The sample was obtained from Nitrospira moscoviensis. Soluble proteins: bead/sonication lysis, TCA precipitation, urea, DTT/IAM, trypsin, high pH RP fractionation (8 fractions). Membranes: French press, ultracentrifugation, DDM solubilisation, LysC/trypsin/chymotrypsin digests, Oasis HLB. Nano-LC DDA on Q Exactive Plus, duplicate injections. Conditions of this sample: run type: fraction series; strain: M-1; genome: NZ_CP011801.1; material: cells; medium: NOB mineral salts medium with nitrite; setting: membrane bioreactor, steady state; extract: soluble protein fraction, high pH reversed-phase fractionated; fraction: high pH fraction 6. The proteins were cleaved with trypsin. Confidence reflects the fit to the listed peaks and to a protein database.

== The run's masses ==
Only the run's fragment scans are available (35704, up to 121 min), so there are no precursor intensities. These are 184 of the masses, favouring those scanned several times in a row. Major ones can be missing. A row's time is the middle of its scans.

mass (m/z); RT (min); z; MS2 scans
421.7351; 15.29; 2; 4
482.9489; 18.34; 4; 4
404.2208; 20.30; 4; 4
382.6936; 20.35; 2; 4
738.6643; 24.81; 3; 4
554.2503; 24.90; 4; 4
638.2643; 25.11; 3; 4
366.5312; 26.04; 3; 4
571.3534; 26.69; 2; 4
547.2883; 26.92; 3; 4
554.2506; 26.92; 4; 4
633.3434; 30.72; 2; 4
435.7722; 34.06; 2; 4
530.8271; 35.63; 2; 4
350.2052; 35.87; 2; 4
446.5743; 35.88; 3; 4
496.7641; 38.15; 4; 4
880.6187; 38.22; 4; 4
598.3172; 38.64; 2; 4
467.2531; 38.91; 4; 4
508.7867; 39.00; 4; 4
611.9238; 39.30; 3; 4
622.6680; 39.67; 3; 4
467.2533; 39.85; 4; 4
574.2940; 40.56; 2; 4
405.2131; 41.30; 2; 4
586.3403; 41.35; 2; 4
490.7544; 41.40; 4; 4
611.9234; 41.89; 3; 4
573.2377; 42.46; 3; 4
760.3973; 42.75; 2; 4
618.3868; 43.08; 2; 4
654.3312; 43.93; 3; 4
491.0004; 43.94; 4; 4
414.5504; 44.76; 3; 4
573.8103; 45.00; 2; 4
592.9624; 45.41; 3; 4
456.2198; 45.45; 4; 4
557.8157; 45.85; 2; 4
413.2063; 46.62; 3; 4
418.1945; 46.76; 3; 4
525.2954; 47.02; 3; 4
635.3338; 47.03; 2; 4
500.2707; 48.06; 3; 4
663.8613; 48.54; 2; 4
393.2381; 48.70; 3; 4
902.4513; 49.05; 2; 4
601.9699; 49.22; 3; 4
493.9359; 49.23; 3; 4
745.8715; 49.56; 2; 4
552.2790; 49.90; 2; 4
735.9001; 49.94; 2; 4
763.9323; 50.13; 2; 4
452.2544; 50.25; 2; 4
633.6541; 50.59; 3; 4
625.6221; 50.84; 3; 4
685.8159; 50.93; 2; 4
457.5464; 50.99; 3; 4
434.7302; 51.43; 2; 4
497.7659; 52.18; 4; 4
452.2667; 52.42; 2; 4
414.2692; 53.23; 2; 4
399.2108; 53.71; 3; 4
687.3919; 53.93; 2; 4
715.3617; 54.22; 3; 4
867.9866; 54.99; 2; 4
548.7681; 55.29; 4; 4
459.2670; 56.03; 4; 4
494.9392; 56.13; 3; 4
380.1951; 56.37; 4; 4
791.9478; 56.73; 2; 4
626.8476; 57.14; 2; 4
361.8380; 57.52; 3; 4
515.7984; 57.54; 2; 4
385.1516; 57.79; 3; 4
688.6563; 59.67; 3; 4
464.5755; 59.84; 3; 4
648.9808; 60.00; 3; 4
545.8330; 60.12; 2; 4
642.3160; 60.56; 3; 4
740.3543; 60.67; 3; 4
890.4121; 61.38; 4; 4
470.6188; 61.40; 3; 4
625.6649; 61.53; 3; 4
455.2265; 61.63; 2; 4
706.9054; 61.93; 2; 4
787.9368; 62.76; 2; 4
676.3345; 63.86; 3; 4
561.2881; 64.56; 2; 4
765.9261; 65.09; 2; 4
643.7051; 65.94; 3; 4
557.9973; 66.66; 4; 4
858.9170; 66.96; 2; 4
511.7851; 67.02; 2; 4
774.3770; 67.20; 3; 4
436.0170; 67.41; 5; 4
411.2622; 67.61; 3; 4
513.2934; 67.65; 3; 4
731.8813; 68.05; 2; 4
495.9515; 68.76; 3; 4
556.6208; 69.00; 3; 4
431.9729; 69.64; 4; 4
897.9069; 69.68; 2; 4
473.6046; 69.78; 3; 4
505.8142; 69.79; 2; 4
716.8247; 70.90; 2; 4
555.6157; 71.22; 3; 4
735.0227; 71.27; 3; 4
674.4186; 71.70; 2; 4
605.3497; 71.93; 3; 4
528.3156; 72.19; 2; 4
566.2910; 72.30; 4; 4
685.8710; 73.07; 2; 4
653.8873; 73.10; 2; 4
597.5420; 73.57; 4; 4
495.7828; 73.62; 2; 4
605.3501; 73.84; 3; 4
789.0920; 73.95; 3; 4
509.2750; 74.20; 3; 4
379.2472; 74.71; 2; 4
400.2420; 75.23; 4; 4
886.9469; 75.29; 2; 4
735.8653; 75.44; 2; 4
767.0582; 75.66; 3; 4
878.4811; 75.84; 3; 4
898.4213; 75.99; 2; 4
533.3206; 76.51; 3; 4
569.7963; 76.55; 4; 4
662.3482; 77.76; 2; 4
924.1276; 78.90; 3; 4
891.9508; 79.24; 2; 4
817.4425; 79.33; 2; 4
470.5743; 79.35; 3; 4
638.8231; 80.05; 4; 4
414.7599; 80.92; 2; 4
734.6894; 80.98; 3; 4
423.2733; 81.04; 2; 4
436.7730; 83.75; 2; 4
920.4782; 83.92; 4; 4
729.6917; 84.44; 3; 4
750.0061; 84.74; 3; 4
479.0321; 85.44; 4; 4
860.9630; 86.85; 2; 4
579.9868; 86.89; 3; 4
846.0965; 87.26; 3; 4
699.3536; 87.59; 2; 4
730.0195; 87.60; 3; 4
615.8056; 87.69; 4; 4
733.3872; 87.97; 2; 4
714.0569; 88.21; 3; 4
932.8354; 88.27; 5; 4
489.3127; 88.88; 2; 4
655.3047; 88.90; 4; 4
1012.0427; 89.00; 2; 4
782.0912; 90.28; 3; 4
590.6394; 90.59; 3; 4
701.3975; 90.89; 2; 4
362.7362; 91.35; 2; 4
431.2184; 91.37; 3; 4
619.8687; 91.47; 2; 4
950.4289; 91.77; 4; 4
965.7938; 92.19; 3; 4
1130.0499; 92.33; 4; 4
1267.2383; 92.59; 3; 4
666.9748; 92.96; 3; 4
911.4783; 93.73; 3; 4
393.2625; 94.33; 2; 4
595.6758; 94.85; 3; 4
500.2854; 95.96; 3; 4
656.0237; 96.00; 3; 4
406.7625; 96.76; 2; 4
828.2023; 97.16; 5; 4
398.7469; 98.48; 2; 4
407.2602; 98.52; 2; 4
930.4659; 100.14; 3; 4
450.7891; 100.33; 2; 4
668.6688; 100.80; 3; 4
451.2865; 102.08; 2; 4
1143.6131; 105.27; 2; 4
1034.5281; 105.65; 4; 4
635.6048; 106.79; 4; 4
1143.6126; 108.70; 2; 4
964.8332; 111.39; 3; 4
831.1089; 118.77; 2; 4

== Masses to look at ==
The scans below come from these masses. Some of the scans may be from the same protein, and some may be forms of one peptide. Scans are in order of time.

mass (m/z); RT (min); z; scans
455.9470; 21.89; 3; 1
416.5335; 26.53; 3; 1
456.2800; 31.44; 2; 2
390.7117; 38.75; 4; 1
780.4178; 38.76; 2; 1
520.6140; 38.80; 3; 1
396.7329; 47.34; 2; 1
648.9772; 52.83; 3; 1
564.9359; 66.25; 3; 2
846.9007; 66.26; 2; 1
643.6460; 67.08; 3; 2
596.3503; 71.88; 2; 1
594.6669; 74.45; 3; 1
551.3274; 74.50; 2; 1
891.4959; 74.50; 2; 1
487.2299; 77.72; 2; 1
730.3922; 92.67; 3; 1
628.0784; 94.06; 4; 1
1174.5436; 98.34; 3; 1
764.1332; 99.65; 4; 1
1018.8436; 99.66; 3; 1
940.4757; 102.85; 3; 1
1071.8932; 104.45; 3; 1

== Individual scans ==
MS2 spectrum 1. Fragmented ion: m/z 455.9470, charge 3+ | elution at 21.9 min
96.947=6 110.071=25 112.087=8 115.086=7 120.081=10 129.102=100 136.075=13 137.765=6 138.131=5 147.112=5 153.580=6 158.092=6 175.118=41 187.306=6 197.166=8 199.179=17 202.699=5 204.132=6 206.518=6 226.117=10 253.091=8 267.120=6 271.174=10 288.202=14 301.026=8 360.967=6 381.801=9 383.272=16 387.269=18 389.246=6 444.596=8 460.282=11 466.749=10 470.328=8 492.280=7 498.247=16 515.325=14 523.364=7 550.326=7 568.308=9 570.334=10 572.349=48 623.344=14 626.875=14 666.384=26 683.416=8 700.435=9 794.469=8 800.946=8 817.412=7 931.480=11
ID: LIRPADKGQVLR - 0.99
Source protein: AmmeMemoRadiSam system protein B (NITMOv2_3296, A0A0K2GFQ7)
Assignments: 175.118 [y1+] | 288.202 [y2+] | 387.269 [y3+] | 515.325 [y4+] | 572.349 [y5+] | 700.435 [y6+] | 492.280 [y9++] | 570.334 [y10++] | 626.875 [y11++] | 383.272 [b3+] | 666.384 [b6+] | 794.469 [b7+] | 158.092 [y1-NH3+] | 271.174 [y2-NH3+] | 683.416 [y6-NH3+] | 199.179 [a2+] | 112.087 [immonium R-NH3]

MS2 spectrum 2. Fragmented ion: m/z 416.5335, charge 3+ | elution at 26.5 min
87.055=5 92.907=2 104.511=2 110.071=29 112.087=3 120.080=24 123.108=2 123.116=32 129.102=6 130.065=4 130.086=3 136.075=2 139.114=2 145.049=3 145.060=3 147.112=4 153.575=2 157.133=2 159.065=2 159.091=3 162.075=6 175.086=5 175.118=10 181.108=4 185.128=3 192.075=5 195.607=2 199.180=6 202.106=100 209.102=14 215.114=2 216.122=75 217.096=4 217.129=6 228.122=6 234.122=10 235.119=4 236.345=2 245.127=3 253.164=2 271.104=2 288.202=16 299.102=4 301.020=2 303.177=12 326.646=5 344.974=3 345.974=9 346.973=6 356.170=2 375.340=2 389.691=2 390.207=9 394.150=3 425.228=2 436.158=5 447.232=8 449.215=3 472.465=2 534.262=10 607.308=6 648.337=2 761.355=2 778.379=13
ID: NFAHPFSGSGAR - 0.99
Source protein: Uncharacterized protein (NITMOv2_1066, A0A0K2GA87)
Assignments: 175.118 [y1+] | 303.177 [y3+] | 390.207 [y4+] | 195.607 [y4++] | 447.232 [y5+] | 534.262 [y6+] | 778.379 [y8+] | 389.691 [y8++] | 215.114 [y5-H2O++] | 761.355 [y8-NH3+] | 449.215 [y9-H2O++] | 87.055 [a1+] | 234.122 [a2+] | 356.170 [int(FAH)] | 110.071 [immonium H] | 112.087 [immonium R-NH3] | 120.080 [immonium F]

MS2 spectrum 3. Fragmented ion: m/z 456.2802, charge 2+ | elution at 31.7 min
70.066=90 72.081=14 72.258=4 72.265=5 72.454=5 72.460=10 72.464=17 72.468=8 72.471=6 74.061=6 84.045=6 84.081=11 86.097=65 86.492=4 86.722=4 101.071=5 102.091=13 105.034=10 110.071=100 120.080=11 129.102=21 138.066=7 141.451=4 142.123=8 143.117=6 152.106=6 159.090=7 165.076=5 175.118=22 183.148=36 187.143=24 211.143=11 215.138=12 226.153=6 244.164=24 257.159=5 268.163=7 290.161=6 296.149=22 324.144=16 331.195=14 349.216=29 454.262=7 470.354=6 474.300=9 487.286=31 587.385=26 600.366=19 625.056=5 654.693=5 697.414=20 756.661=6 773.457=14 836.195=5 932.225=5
ID: LTPLGVSPK - 0.99
Source protein: Anthranilate phosphoribosyltransferase (trpD, A0A0K2G7C8)
Assignments: 244.164 [y2+] | 331.195 [y3+] | 487.286 [y5+] | 600.366 [y6+] | 697.414 [y7+] | 349.216 [y7++] | 215.138 [b2+] | 129.102 [y1-H2O+] | 226.153 [y2-H2O+] | 187.143 [a2+] | 268.163 [int(PLG)] | 454.262 [int(PLGVS)] | 70.066 [immonium P] | 72.081 [immonium V] | 74.061 [immonium T] | 84.081 [immonium K-NH3] | 86.097 [immonium L/I]

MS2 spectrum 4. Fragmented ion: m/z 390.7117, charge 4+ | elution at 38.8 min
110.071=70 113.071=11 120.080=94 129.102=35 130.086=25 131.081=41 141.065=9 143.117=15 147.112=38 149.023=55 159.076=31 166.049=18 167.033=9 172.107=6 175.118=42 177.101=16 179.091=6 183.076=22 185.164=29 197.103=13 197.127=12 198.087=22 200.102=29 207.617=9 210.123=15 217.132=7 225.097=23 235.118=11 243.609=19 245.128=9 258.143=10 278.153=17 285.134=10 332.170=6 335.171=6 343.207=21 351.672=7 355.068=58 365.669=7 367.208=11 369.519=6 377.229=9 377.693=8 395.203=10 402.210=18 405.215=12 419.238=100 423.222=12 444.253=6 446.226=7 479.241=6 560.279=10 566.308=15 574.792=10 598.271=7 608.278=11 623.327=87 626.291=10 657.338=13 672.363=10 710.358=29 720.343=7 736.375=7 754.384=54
ID: AQLVGLSHPPHFEK - 0.99
Source protein: Anthranilate phosphoribosyltransferase (trpD, A0A0K2G7C8)
Assignments: 147.112 [y1+] | 423.222 [y3+] | 560.279 [y4+] | 657.338 [y5+] | 754.384 [y6+] | 377.693 [y6++] | 446.226 [y7++] | 574.792 [y10++] | 200.102 [b2+] | 129.102 [y1-H2O+] | 130.086 [y1-NH3+] | 258.143 [y2-H2O+] | 405.215 [y3-H2O+] | 736.375 [y6-H2O+] | 183.076 [b2-NH3+] | 172.107 [a2+] | 332.170 [int(HPP)] | 395.203 [int(GLSH)] | 479.241 [int(PPHF)] | 608.278 [int(PPHFE)] | 110.071 [immonium H] | 120.080 [immonium F]
Likely co-fragmented peptide: ASGFPFR, charge 2, m/z 391.20; its peaks: 159.076 [b2+] | 175.118 [y1+] | 419.238 [y3+] | 566.308 [y4+] | 623.327 [y5+] | 710.358 [y6+]

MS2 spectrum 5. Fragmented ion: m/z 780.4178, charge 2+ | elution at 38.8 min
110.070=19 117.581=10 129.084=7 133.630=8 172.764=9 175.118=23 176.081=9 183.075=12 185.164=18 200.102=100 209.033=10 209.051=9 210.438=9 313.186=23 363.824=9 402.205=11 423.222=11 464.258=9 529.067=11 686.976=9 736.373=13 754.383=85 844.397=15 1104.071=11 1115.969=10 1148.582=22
The same neutral mass as scan 4, in a different charge state and at about the same time. Recurring here: that scan's b2+, y3+ and y6+.
ID: AQLVGLSHPPHFEK - 0.90
Source protein: Anthranilate phosphoribosyltransferase (trpD, A0A0K2G7C8)
Assignments: 423.222 [y3+] | 754.383 [y6+] | 1148.582 [y10+] | 200.102 [b2+] | 313.186 [b3+] | 736.373 [y6-H2O+] | 183.075 [b2-NH3+] | 110.070 [immonium H]

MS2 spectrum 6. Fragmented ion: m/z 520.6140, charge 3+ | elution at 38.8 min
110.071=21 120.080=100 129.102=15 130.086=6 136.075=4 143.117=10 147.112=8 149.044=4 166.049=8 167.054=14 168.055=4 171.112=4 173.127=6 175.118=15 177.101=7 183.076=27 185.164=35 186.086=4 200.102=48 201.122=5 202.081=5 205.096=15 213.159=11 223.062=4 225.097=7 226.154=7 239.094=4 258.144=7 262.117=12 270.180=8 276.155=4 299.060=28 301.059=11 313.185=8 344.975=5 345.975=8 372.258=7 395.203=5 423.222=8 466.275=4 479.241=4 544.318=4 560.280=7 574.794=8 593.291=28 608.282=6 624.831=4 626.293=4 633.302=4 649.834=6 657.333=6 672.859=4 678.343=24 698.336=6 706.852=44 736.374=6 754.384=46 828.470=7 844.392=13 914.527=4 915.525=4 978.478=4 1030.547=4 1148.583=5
Same neutral mass as scan 5, at another charge and at about the same time. Shared peaks include that scan's b2+, b3+, y3+, y6+ and y10+.
ID: AQLVGLSHPPHFEK - 0.99
Source protein: Anthranilate phosphoribosyltransferase (trpD, A0A0K2G7C8)
Assignments: 147.112 [y1+] | 276.155 [y2+] | 423.222 [y3+] | 560.280 [y4+] | 657.333 [y5+] | 754.384 [y6+] | 978.478 [y8+] | 1148.583 [y10+] | 574.794 [y10++] | 200.102 [b2+] | 313.185 [b3+] | 129.102 [y1-H2O+] | 130.086 [y1-NH3+] | 258.144 [y2-H2O+] | 736.374 [y6-H2O+] | 183.076 [b2-NH3+] | 143.117 [int(GL-CO)] | 171.112 [int(GL)] | 173.127 [int(LS-CO)] | 185.164 [int(LV-CO)] | 201.122 [int(LS)] | 213.159 [int(LV)] | 225.097 [int(SH)] | 270.180 [int(LVG)] | 395.203 [int(GLSH)] | 479.241 [int(PPHF)] | 608.282 [int(PPHFE)] | 110.071 [immonium H] | 120.080 [immonium F]

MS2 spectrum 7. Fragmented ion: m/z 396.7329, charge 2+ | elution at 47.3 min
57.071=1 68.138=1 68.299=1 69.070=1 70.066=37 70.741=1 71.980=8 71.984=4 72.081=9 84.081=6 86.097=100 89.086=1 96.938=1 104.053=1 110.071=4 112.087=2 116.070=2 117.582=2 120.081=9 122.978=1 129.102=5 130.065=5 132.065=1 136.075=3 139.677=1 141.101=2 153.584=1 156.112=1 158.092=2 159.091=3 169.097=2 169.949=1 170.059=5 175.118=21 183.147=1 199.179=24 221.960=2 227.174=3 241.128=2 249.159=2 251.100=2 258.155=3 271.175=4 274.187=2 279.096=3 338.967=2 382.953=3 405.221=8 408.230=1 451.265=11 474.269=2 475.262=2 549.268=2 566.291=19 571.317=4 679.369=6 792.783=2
ID: none found

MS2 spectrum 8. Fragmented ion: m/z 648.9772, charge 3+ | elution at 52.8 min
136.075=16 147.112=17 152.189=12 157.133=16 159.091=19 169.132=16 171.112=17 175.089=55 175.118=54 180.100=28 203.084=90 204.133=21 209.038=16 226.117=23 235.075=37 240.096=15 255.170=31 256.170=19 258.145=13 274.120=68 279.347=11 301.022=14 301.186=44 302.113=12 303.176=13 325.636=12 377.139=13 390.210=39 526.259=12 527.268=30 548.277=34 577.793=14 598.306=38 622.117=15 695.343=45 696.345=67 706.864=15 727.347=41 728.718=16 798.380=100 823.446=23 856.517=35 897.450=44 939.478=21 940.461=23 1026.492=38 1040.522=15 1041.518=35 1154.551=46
ID: MAALM[Oxidation]SGIQEVAEAHSQR - 0.99
Source protein: Glutamate dehydrogenase (gdhA, A0A0K2G876)
Assignments: 175.118 [y1+] | 303.176 [y2+] | 390.210 [y3+] | 527.268 [y4+] | 598.306 [y5+] | 727.347 [y6+] | 798.380 [y7+] | 897.450 [y8+] | 1026.492 [y9+] | 1154.551 [y10+] | 203.084 [b2+] | 274.120 [b3+] | 175.089 [a2+] | 171.112 [int(GI)] | 235.075 [int(M[Oxidation]S)] | 258.145 [int(SGI)]

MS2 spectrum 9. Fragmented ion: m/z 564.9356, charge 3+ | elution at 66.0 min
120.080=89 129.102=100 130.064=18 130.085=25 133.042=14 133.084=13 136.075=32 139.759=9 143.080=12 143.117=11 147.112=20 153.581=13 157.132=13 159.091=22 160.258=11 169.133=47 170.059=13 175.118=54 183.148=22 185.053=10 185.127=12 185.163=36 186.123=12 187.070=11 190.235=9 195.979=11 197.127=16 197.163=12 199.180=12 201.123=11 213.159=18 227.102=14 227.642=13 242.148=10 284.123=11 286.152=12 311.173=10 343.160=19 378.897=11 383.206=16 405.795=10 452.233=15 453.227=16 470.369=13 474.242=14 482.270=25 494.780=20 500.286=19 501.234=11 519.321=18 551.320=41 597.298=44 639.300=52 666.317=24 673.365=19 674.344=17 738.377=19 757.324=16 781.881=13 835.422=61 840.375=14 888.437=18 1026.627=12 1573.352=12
ID: REPVDC[Carbamidomethyl]TPVWFMR - 0.99
Source protein: Uroporphyrinogen decarboxylase (hemE, A0A0K2G989)
Assignments: 175.118 [y1+] | 153.581 [y2++] | 453.227 [y3+] | 639.300 [y4+] | 738.377 [y5+] | 835.422 [y6+] | 286.152 [b2+] | 383.206 [b3+] | 482.270 [b4+] | 597.298 [b5+] | 757.324 [b6+] | 840.375 [b7-H2O+] | 120.080 [immonium F] | 133.042 [immonium C(cam)] | 159.091 [immonium W]

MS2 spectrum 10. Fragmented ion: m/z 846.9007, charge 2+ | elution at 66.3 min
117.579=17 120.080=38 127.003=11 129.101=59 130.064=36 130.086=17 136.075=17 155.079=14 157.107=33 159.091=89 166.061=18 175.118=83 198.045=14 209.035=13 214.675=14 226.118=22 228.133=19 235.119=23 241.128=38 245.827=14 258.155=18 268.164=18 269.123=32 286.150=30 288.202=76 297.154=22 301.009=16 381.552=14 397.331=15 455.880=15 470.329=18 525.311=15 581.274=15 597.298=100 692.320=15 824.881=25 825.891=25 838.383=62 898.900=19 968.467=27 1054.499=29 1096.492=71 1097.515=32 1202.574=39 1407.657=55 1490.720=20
Same neutral mass as scan 9, at another charge and at about the same time. The peaks in common include that scan's b2+, b5+ and y1+.
ID: REPVDC[Carbamidomethyl]TPVWFMR - 0.90
Source protein: Uroporphyrinogen decarboxylase (hemE, A0A0K2G989)
Assignments: 175.118 [y1+] | 1096.492 [y8+] | 1407.657 [y11+] | 286.150 [b2+] | 597.298 [b5+] | 1054.499 [b9+] | 157.107 [y1-H2O+] | 269.123 [b2-NH3+] | 258.155 [a2+] | 838.383 [precursor-NH3++] | 120.080 [immonium F] | 159.091 [immonium W]

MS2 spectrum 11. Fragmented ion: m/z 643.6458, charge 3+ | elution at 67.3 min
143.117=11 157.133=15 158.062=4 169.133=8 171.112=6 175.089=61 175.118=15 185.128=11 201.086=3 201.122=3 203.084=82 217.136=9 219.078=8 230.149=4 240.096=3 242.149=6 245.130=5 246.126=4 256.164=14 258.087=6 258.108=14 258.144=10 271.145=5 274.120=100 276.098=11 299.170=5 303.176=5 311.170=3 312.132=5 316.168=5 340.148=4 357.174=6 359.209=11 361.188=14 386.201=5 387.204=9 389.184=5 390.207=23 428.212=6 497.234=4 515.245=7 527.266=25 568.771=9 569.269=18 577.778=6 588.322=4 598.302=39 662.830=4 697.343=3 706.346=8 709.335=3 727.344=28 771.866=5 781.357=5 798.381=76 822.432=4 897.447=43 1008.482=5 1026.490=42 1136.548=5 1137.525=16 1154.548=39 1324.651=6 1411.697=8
Against scan 8, this peptide measures about 15.99 Da lighter. Recurring here: scan 8's y3+, y4+, y5+, y6+, y7+, y8+, y9+ and y10+.
ID: MAALMSGIQEVAEAHSQR - 0.99
Source protein: Glutamate dehydrogenase (gdhA, A0A0K2G876)
Assignments: 175.118 [y1+] | 303.176 [y2+] | 390.207 [y3+] | 527.266 [y4+] | 598.302 [y5+] | 727.344 [y6+] | 798.381 [y7+] | 897.447 [y8+] | 1026.490 [y9+] | 1154.548 [y10+] | 577.778 [y10++] | 1324.651 [y12+] | 662.830 [y12++] | 706.346 [y13++] | 771.866 [y14++] | 203.084 [b2+] | 274.120 [b3+] | 387.204 [b4+] | 709.335 [y6-H2O+] | 781.357 [y7-NH3+] | 1008.482 [y9-H2O+] | 1136.548 [y10-H2O+] | 1137.525 [y10-NH3+] | 568.771 [y10-H2O++] | 569.269 [y10-NH3++] | 697.343 [y13-H2O++] | 175.089 [a2+] | 246.126 [a3+] | 359.209 [a4+] | 143.117 [int(GI-CO)] | 157.133 [int(AL-CO)] | 171.112 [int(GI)] | 185.128 [int(AL)] | 201.086 [int(AE)] | 217.136 [int(LM-CO)] | 219.078 [int(MS)] | 240.096 [int(QE-H2O)] | 242.149 [int(IQ)] | 245.130 [int(LM)] | 256.164 [int(AAL)] | 258.087 [int(MSG-H2O)] | 258.108 [int(QE)] | 258.144 [int(SGI)] | 276.098 [int(MSG)] | 299.170 [int(GIQ)] | 316.168 [int(ALM)] | 357.174 [int(QEV)] | 386.201 [int(SGIQ)] | 389.184 [int(LMSG)] | 428.212 [int(GIQE)]

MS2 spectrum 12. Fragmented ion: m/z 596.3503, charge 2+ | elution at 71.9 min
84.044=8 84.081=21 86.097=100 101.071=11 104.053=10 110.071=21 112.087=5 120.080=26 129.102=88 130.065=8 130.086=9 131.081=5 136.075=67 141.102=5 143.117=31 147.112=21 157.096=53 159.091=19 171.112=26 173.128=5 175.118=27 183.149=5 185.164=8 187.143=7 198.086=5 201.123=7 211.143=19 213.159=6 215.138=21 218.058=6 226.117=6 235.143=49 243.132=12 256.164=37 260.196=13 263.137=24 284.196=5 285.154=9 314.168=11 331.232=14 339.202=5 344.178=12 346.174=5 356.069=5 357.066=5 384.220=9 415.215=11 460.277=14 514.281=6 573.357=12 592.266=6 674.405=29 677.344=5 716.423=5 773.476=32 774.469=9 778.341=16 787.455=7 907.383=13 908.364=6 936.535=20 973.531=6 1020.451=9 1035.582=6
ID: GVVYVTLEALK - 0.99
Source protein: Glutamate dehydrogenase (gdhA, A0A0K2G876)
Assignments: 147.112 [y1+] | 260.196 [y2+] | 331.232 [y3+] | 460.277 [y4+] | 573.357 [y5+] | 674.405 [y6+] | 773.476 [y7+] | 936.535 [y8+] | 157.096 [b2+] | 256.164 [b3+] | 130.086 [y1-NH3+] | 129.102 [a2+] | 173.128 [int(VT-CO)] | 187.143 [int(TL-CO)] | 201.123 [int(VT)] | 215.138 [int(TL)] | 235.143 [int(VY-CO)] | 243.132 [int(LE)] | 263.137 [int(VY)] | 314.168 [int(LEA)] | 344.178 [int(TLE)] | 415.215 [int(TLEA)] | 84.044 [immonium E-H2O] | 84.081 [immonium K-NH3] | 86.097 [immonium L/I] | 136.075 [immonium Y]

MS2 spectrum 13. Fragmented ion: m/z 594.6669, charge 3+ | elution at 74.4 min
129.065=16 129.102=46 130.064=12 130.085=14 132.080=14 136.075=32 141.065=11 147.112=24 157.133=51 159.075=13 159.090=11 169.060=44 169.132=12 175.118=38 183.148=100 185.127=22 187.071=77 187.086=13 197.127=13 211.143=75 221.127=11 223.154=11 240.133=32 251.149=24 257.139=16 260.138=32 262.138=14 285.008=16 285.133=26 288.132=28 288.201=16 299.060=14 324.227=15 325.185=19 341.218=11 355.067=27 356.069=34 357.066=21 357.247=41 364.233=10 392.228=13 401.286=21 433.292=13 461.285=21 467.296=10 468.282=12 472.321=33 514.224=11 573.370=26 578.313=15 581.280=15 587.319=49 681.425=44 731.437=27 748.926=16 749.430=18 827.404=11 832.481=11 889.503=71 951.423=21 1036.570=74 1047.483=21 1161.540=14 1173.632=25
ID: EGVPLIHFGTGTTAILR - 0.99
Source protein: Uroporphyrinogen decarboxylase (hemE, A0A0K2G989)
Assignments: 175.118 [y1+] | 288.201 [y2+] | 401.286 [y3+] | 472.321 [y4+] | 573.370 [y5+] | 731.437 [y7+] | 832.481 [y8+] | 889.503 [y9+] | 1036.570 [y10+] | 1173.632 [y11+] | 587.319 [y11++] | 748.926 [y14++] | 187.071 [b2+] | 578.313 [y11-H2O++] | 169.060 [b2-H2O+] | 159.075 [a2+] | 324.227 [int(PLI)] | 364.233 [int(LIH)] | 461.285 [int(PLIH)] | 749.430 [y14++ isotope]

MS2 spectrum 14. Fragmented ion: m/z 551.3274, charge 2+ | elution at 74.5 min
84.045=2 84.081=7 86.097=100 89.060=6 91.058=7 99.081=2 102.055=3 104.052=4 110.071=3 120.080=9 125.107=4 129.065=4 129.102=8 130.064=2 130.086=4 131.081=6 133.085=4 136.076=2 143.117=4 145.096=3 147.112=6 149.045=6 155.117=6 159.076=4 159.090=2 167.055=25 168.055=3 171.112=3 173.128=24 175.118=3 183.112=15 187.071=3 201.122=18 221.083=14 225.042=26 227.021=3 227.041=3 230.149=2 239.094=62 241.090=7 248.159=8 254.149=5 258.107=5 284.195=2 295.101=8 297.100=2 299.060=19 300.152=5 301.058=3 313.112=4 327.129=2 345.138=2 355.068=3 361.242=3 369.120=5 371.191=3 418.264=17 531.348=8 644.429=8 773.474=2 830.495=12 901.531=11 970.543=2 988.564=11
ID: LSAGELLGLTK - 0.99
Source protein: Putative Type IV pili biogenesis protein PilQ (NITMOv2_1246, A0A0K2G9X9)
Assignments: 147.112 [y1+] | 248.159 [y2+] | 361.242 [y3+] | 418.264 [y4+] | 531.348 [y5+] | 644.429 [y6+] | 773.474 [y7+] | 830.495 [y8+] | 901.531 [y9+] | 988.564 [y10+] | 201.122 [b2+] | 129.102 [y1-H2O+] | 130.086 [y1-NH3+] | 230.149 [y2-H2O+] | 970.543 [y10-H2O+] | 183.112 [b2-H2O+] | 254.149 [b3-H2O+] | 173.128 [a2+] | 129.065 [int(AG)] | 131.081 [int(SA-CO)] | 143.117 [int(LG-CO)] | 159.076 [int(SA)] | 171.112 [int(LG)] | 187.071 [int(GE)] | 258.107 [int(AGE)] | 284.195 [int(LLG)] | 300.152 [int(GEL)] | 345.138 [int(SAGE)] | 371.191 [int(AGEL)] | 84.045 [immonium E-H2O] | 84.081 [immonium K-NH3] | 86.097 [immonium L/I] | 102.055 [immonium E]

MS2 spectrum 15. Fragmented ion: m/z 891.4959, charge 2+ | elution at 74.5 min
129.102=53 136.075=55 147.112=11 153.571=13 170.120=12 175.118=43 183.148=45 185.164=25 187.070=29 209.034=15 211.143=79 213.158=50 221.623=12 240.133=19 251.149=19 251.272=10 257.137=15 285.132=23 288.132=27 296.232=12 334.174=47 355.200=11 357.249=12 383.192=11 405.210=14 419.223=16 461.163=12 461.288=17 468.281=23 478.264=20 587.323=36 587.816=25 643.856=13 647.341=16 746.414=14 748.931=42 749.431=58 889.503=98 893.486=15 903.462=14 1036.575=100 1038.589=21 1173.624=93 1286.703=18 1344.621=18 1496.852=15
The same neutral mass as scan 13, in a different charge state and at about the same time. Recurring here: that scan's b2+, y1+, y9+, y10+, y11+, y11++ and y14++.
ID: EGVPLIHFGTGTTAILR - 0.99
Source protein: Uroporphyrinogen decarboxylase (hemE, A0A0K2G989)
Assignments: 175.118 [y1+] | 889.503 [y9+] | 1036.575 [y10+] | 1173.624 [y11+] | 587.323 [y11++] | 1286.703 [y12+] | 643.856 [y12++] | 1496.852 [y14+] | 748.931 [y14++] | 187.070 [b2+] | 383.192 [b4+] | 746.414 [b7+] | 893.486 [b8+] | 478.264 [b5-H2O+] | 183.148 [int(PL-CO)] | 211.143 [int(PL)] | 251.149 [int(IH)] | 257.137 [int(HF-CO)] | 285.132 [int(HF)] | 749.431 [y14++ isotope]

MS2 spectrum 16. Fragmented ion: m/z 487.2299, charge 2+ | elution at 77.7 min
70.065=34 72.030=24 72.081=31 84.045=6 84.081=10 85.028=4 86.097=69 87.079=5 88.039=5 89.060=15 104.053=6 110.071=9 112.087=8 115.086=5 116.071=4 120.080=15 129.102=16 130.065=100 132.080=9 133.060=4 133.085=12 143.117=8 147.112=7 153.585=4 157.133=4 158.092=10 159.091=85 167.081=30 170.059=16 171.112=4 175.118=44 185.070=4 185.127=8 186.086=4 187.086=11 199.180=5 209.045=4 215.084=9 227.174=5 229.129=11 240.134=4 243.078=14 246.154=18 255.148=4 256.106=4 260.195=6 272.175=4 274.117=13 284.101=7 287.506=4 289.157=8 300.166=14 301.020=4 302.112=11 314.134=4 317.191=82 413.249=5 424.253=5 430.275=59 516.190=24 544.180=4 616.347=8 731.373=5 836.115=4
ID: [Gln->pyro-Glu]-QMDWIAAR - 0.99
Source protein: Cysteine-rich CWC (NITMOv2_1833, A0A0K2GBD0)
Assignments: 175.118 [y1+] | 246.154 [y2+] | 317.191 [y3+] | 430.275 [y4+] | 616.347 [y5+] | 731.373 [y6+] | 243.078 [b2+] | 544.180 [b4+] | 158.092 [y1-NH3+] | 229.129 [y2-NH3+] | 300.166 [y3-NH3+] | 413.249 [y4-NH3+] | 84.045 [a1+] | 215.084 [a2+] | 516.190 [a4+] | 157.133 [int(IA-CO)] | 185.127 [int(IA)] | 274.117 [int(DW-CO)] | 302.112 [int(DW)] | 86.097 [immonium L/I] | 88.039 [immonium D] | 104.053 [immonium M] | 112.087 [immonium R-NH3] | 159.091 [immonium W]

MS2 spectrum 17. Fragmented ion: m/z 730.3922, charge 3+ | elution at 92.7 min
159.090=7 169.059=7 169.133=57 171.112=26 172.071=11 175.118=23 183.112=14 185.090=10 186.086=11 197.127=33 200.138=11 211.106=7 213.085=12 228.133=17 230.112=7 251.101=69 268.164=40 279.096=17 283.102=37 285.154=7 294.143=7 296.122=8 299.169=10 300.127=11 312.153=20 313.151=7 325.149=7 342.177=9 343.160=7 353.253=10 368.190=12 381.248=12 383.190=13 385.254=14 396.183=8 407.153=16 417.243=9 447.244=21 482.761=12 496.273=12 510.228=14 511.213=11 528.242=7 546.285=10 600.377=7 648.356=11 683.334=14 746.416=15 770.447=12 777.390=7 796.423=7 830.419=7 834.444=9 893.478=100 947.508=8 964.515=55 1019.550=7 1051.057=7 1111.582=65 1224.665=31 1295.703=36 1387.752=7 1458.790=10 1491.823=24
ID: AVQGNLDPVALFAPLHEIER - 0.99
Source protein: Uroporphyrinogen decarboxylase (hemE, A0A0K2G989)
Assignments: 175.118 [y1+] | 417.243 [y3+] | 546.285 [y4+] | 342.177 [y5++] | 796.423 [y6+] | 893.478 [y7+] | 447.244 [y7++] | 964.515 [y8+] | 482.761 [y8++] | 1111.582 [y9+] | 1224.665 [y10+] | 1295.703 [y11+] | 648.356 [y11++] | 1491.823 [y13+] | 746.416 [y13++] | 171.112 [b2+] | 299.169 [b3+] | 1051.057 [y19-NH3++] | 777.390 [b8-H2O+] | 169.133 [int(PV-CO)] | 172.071 [int(GN)] | 185.090 [int(DP-CO)] | 186.086 [int(QG)] | 197.127 [int(PV)] | 200.138 [int(VQ-CO)] | 213.085 [int(DP)] | 228.133 [int(VQ)] | 268.164 [int(PVA)] | 285.154 [int(VQG)] | 300.127 [int(QGN)] | 312.153 [int(DPV)] | 343.160 [int(NLD)] | 381.248 [int(PVAL)] | 383.190 [int(DPVA)]
Likely co-fragmented peptide: DYQVDPVTGAVLHADLFEISM[Oxidation]SKPIR, charge 4, m/z 730.12; its peaks: 279.096 [b2+] | 385.254 [y3+] | 407.153 [b3+] | 600.377 [y5+] | 834.444 [y7+]

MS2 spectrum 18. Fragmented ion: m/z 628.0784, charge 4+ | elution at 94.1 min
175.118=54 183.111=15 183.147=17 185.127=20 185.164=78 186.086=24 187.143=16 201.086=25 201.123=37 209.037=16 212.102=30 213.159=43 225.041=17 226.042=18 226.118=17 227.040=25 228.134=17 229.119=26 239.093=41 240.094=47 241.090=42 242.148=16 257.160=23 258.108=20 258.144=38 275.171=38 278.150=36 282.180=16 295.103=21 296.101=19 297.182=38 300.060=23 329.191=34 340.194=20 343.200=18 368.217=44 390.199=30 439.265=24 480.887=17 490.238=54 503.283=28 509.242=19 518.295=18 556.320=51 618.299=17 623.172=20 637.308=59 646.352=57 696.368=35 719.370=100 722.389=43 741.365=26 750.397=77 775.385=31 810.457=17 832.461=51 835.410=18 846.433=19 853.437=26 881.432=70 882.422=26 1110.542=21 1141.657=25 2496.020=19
ID: RFGEFLMPNKVEQLVTDLDQK selected as M+2 - 0.90
Source protein: AmmeMemoRadiSam system protein B (NITMOv2_3296, A0A0K2GFQ7)
Assignments: 275.171 [y2+] | 390.199 [y3+] | 503.283 [y4+] | 618.299 [y5+] | 490.238 [b4+] | 637.308 [b5+] | 750.397 [b6+] | 881.432 [b7+] | 257.160 [y2-H2O+] | 258.144 [y2-NH3+] | 853.437 [a7+] | 439.265 [int(PNKV)] | 696.368 [int(PNKVEQ)]

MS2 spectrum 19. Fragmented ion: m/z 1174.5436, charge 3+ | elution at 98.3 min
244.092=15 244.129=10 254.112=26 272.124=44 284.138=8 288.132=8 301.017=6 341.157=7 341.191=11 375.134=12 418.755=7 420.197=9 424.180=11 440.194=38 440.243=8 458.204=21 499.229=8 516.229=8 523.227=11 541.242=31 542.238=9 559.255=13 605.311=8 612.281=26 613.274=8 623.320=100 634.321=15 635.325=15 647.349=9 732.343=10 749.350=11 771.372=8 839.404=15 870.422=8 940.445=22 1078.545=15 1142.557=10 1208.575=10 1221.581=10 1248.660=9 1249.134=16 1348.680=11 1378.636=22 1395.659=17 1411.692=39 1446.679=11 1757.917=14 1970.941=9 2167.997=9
ID: unassigned

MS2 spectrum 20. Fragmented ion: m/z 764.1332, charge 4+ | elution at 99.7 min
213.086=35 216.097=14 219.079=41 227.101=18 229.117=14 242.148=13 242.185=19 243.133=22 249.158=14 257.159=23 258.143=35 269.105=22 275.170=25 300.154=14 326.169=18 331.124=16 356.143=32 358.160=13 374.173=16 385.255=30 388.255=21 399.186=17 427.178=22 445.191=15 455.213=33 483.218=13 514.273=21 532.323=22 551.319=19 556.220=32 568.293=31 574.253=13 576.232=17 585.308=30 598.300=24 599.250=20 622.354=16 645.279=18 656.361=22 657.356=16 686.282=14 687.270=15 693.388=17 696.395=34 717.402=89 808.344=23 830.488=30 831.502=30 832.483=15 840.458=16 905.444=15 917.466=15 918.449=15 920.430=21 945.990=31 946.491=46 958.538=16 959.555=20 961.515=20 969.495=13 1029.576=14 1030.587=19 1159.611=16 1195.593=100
ID: SMQSDLEMLKPVEELKPEEFAAYIQK - 0.90
Source protein: AmmeMemoRadiSam system protein B (NITMOv2_3296, A0A0K2GFQ7)
Assignments: 275.170 [y2+] | 388.255 [y3+] | 551.319 [y4+] | 622.354 [y5+] | 693.388 [y6+] | 840.458 [y7+] | 969.495 [y8+] | 1195.593 [y10+] | 598.300 [y10++] | 945.990 [y16++] | 219.079 [b2+] | 257.159 [y2-H2O+] | 258.143 [y2-NH3+] | 326.169 [int(PVE)] | 331.124 [int(QSD)] | 356.143 [int(PEE)] | 358.160 [int(DLE)] | 374.173 [int(LEM)] | 445.191 [int(SDLE)] | 455.213 [int(PVEE)] | 568.293 [int(PVEEL)] | 946.491 [y16++ isotope]

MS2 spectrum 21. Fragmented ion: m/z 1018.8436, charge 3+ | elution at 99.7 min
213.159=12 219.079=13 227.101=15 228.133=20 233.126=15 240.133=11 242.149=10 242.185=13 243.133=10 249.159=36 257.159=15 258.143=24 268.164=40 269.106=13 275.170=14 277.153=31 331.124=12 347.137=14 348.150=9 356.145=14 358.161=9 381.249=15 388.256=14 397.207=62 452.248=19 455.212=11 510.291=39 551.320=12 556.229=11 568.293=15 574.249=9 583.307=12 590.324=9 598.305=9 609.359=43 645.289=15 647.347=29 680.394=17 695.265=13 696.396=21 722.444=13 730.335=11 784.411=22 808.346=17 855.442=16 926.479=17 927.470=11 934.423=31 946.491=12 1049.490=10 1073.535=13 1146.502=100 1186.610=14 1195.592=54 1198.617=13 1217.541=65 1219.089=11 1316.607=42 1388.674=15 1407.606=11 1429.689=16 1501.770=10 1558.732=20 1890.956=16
ID: SMQSDLEMLKPVEELKPEEFAAYIQK selected as M+1 - 0.90
Source protein: AmmeMemoRadiSam system protein B (NITMOv2_3296, A0A0K2GFQ7)
Assignments: 275.170 [y2+] | 388.256 [y3+] | 551.320 [y4+] | 1195.592 [y10+] | 598.305 [y10++] | 1890.956 [y16+] | 219.079 [b2+] | 347.137 [b3+] | 257.159 [y2-H2O+] | 258.143 [y2-NH3+] | 1146.502 [b10-NH3+] | 331.124 [int(QSD)] | 356.145 [int(PEE)] | 358.161 [int(DLE)] | 455.212 [int(PVEE)] | 568.293 [int(PVEEL)] | 574.249 [int(PEEFA)] | 645.289 [int(PEEFAA)]

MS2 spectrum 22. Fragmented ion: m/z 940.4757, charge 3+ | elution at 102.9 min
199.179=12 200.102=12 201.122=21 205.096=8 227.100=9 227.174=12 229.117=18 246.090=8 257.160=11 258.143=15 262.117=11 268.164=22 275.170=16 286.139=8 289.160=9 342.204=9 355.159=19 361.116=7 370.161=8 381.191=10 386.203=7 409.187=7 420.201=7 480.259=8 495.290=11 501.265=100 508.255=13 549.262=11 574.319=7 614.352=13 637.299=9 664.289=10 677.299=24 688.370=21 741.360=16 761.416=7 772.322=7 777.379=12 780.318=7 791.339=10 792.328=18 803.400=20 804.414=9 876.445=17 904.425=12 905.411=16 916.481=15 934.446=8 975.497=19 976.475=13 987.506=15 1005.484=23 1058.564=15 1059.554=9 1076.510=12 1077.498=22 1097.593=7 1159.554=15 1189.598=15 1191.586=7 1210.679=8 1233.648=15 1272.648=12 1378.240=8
ID: DILDKYDAAPGLINMDVVDFLPEQK - 0.99
Source protein: Methyltransferase type 11 domain-containing protein (NITMOv2_3496, A0A0K2GG07)
Assignments: 275.170 [y2+] | 501.265 [y4+] | 614.352 [y5+] | 761.416 [y6+] | 876.445 [y7+] | 975.497 [y8+] | 1189.598 [y10+] | 229.117 [b2+] | 342.204 [b3+] | 934.446 [b8+] | 1005.484 [b9+] | 1159.554 [b11+] | 1272.648 [b12+] | 257.160 [y2-H2O+] | 258.143 [y2-NH3+] | 386.203 [y3-H2O+] | 201.122 [a2+] | 268.164 [int(PGL)] | 355.159 [int(PEQ)] | 361.116 [int(NMD)] | 495.290 [int(PGLIN)]

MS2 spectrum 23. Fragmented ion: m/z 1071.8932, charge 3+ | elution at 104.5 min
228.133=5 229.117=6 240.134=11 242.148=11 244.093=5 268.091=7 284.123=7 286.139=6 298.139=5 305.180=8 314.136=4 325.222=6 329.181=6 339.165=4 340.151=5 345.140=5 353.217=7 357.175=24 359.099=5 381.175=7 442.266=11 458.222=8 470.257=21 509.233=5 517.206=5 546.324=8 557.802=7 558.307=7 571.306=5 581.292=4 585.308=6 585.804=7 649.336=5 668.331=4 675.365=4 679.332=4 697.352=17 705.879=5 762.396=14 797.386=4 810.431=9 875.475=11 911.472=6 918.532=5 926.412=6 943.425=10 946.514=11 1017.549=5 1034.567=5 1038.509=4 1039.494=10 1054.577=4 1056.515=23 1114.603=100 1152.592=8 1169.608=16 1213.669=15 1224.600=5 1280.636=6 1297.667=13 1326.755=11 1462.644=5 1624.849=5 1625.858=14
ID: LGDAITNEELLQLDC[Carbamidomethyl]TVLVPAALSEQITGK selected as M+2 - 0.99
Source protein: Glutamate dehydrogenase (gdhA, A0A0K2G876)
Assignments: 305.180 [y3+] | 546.324 [y5+] | 675.365 [y6+] | 762.396 [y7+] | 875.475 [y8+] | 946.514 [y9+] | 1017.549 [y10+] | 1114.603 [y11+] | 557.802 [y11++] | 1213.669 [y12+] | 1326.755 [y13+] | 286.139 [b3+] | 357.175 [b4+] | 470.257 [b5+] | 571.306 [b6+] | 943.425 [b9+] | 1056.515 [b10+] | 1169.608 [b11+] | 1297.667 [b12+] | 329.181 [y6-H2O++] | 339.165 [b4-H2O+] | 668.331 [b7-NH3+] | 926.412 [b9-NH3+] | 1038.509 [b10-H2O+] | 1039.494 [b10-NH3+] | 1280.636 [b12-NH3+] | 442.266 [a5+] | 229.117 [int(LD)] | 240.134 [int(PAA)] | 242.148 [int(LQ)] | 244.093 [int(NE)] | 345.140 [int(TNE)] | 353.217 [int(PAAL)] | 458.222 [int(ITNE)] | 517.206 [int(QLDC[Carbamidomethyl])] | 558.307 [y11++ isotope]

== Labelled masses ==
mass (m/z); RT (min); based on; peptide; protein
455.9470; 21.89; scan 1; LIRPADKGQVLR; AmmeMemoRadiSam system protein B (A0A0K2GFQ7)
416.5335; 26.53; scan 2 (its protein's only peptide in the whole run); NFAHPFSGSGAR; Uncharacterized protein (A0A0K2GA87) (rests on one peptide)
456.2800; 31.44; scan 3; LTPLGVSPK; trpD
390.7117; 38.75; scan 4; AQLVGLSHPPHFEK; trpD
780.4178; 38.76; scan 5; AQLVGLSHPPHFEK; trpD
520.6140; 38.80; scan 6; AQLVGLSHPPHFEK; trpD
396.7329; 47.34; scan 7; unlabelled; -
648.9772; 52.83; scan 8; MAALM[Oxidation]SGIQEVAEAHSQR; gdhA
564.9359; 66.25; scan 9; REPVDC[Carbamidomethyl]TPVWFMR; hemE
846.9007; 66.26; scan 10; REPVDC[Carbamidomethyl]TPVWFMR; hemE
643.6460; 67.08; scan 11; MAALMSGIQEVAEAHSQR; gdhA
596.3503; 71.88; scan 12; GVVYVTLEALK; gdhA
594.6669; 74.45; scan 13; EGVPLIHFGTGTTAILR; hemE
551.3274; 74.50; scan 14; LSAGELLGLTK; Putative Type IV pili biogenesis protein PilQ (A0A0K2G9X9)
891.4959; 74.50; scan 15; EGVPLIHFGTGTTAILR; hemE
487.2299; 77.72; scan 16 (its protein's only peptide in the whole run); [Gln->pyro-Glu]-QMDWIAAR; Cysteine-rich CWC (A0A0K2GBD0) (rests on one peptide)
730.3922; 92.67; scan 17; AVQGNLDPVALFAPLHEIER; hemE
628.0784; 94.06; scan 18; RFGEFLMPNKVEQLVTDLDQK selected as M+2; AmmeMemoRadiSam system protein B (A0A0K2GFQ7)
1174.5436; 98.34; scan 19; unlabelled; -
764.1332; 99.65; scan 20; SMQSDLEMLKPVEELKPEEFAAYIQK; AmmeMemoRadiSam system protein B (A0A0K2GFQ7)
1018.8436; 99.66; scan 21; SMQSDLEMLKPVEELKPEEFAAYIQK selected as M+1; AmmeMemoRadiSam system protein B (A0A0K2GFQ7)
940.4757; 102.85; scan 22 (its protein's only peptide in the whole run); DILDKYDAAPGLINMDVVDFLPEQK; Methyltransferase type 11 domain-containing protein (A0A0K2GG07) (rests on one peptide)
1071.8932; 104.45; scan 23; LGDAITNEELLQLDC[Carbamidomethyl]TVLVPAALSEQITGK selected as M+2; gdhA

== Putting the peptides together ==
- Scans 1, 18, 20 and 21: 3 peptides of AmmeMemoRadiSam system protein B (NITMOv2_3296, A0A0K2GFQ7). These scans cover residues 73-93, 338-363 and 382-393 of its 414 residues.
- Scans 3, 4, 5 and 6: 2 peptides of Anthranilate phosphoribosyltransferase (trpD, A0A0K2G7C8). These scans cover residues 194-207 and 248-256 of its 346 residues.
- Scans 8, 11, 12 and 23: 3 peptides of Glutamate dehydrogenase (gdhA, A0A0K2G876). These scans cover residues 194-204, 275-304 and 397-414 of its 418 residues.
- Scans 9, 10, 13, 15 and 17: 3 peptides of Uroporphyrinogen decarboxylase (hemE, A0A0K2G989). These scans cover residues 11-23, 231-247 and 277-296 of its 341 residues.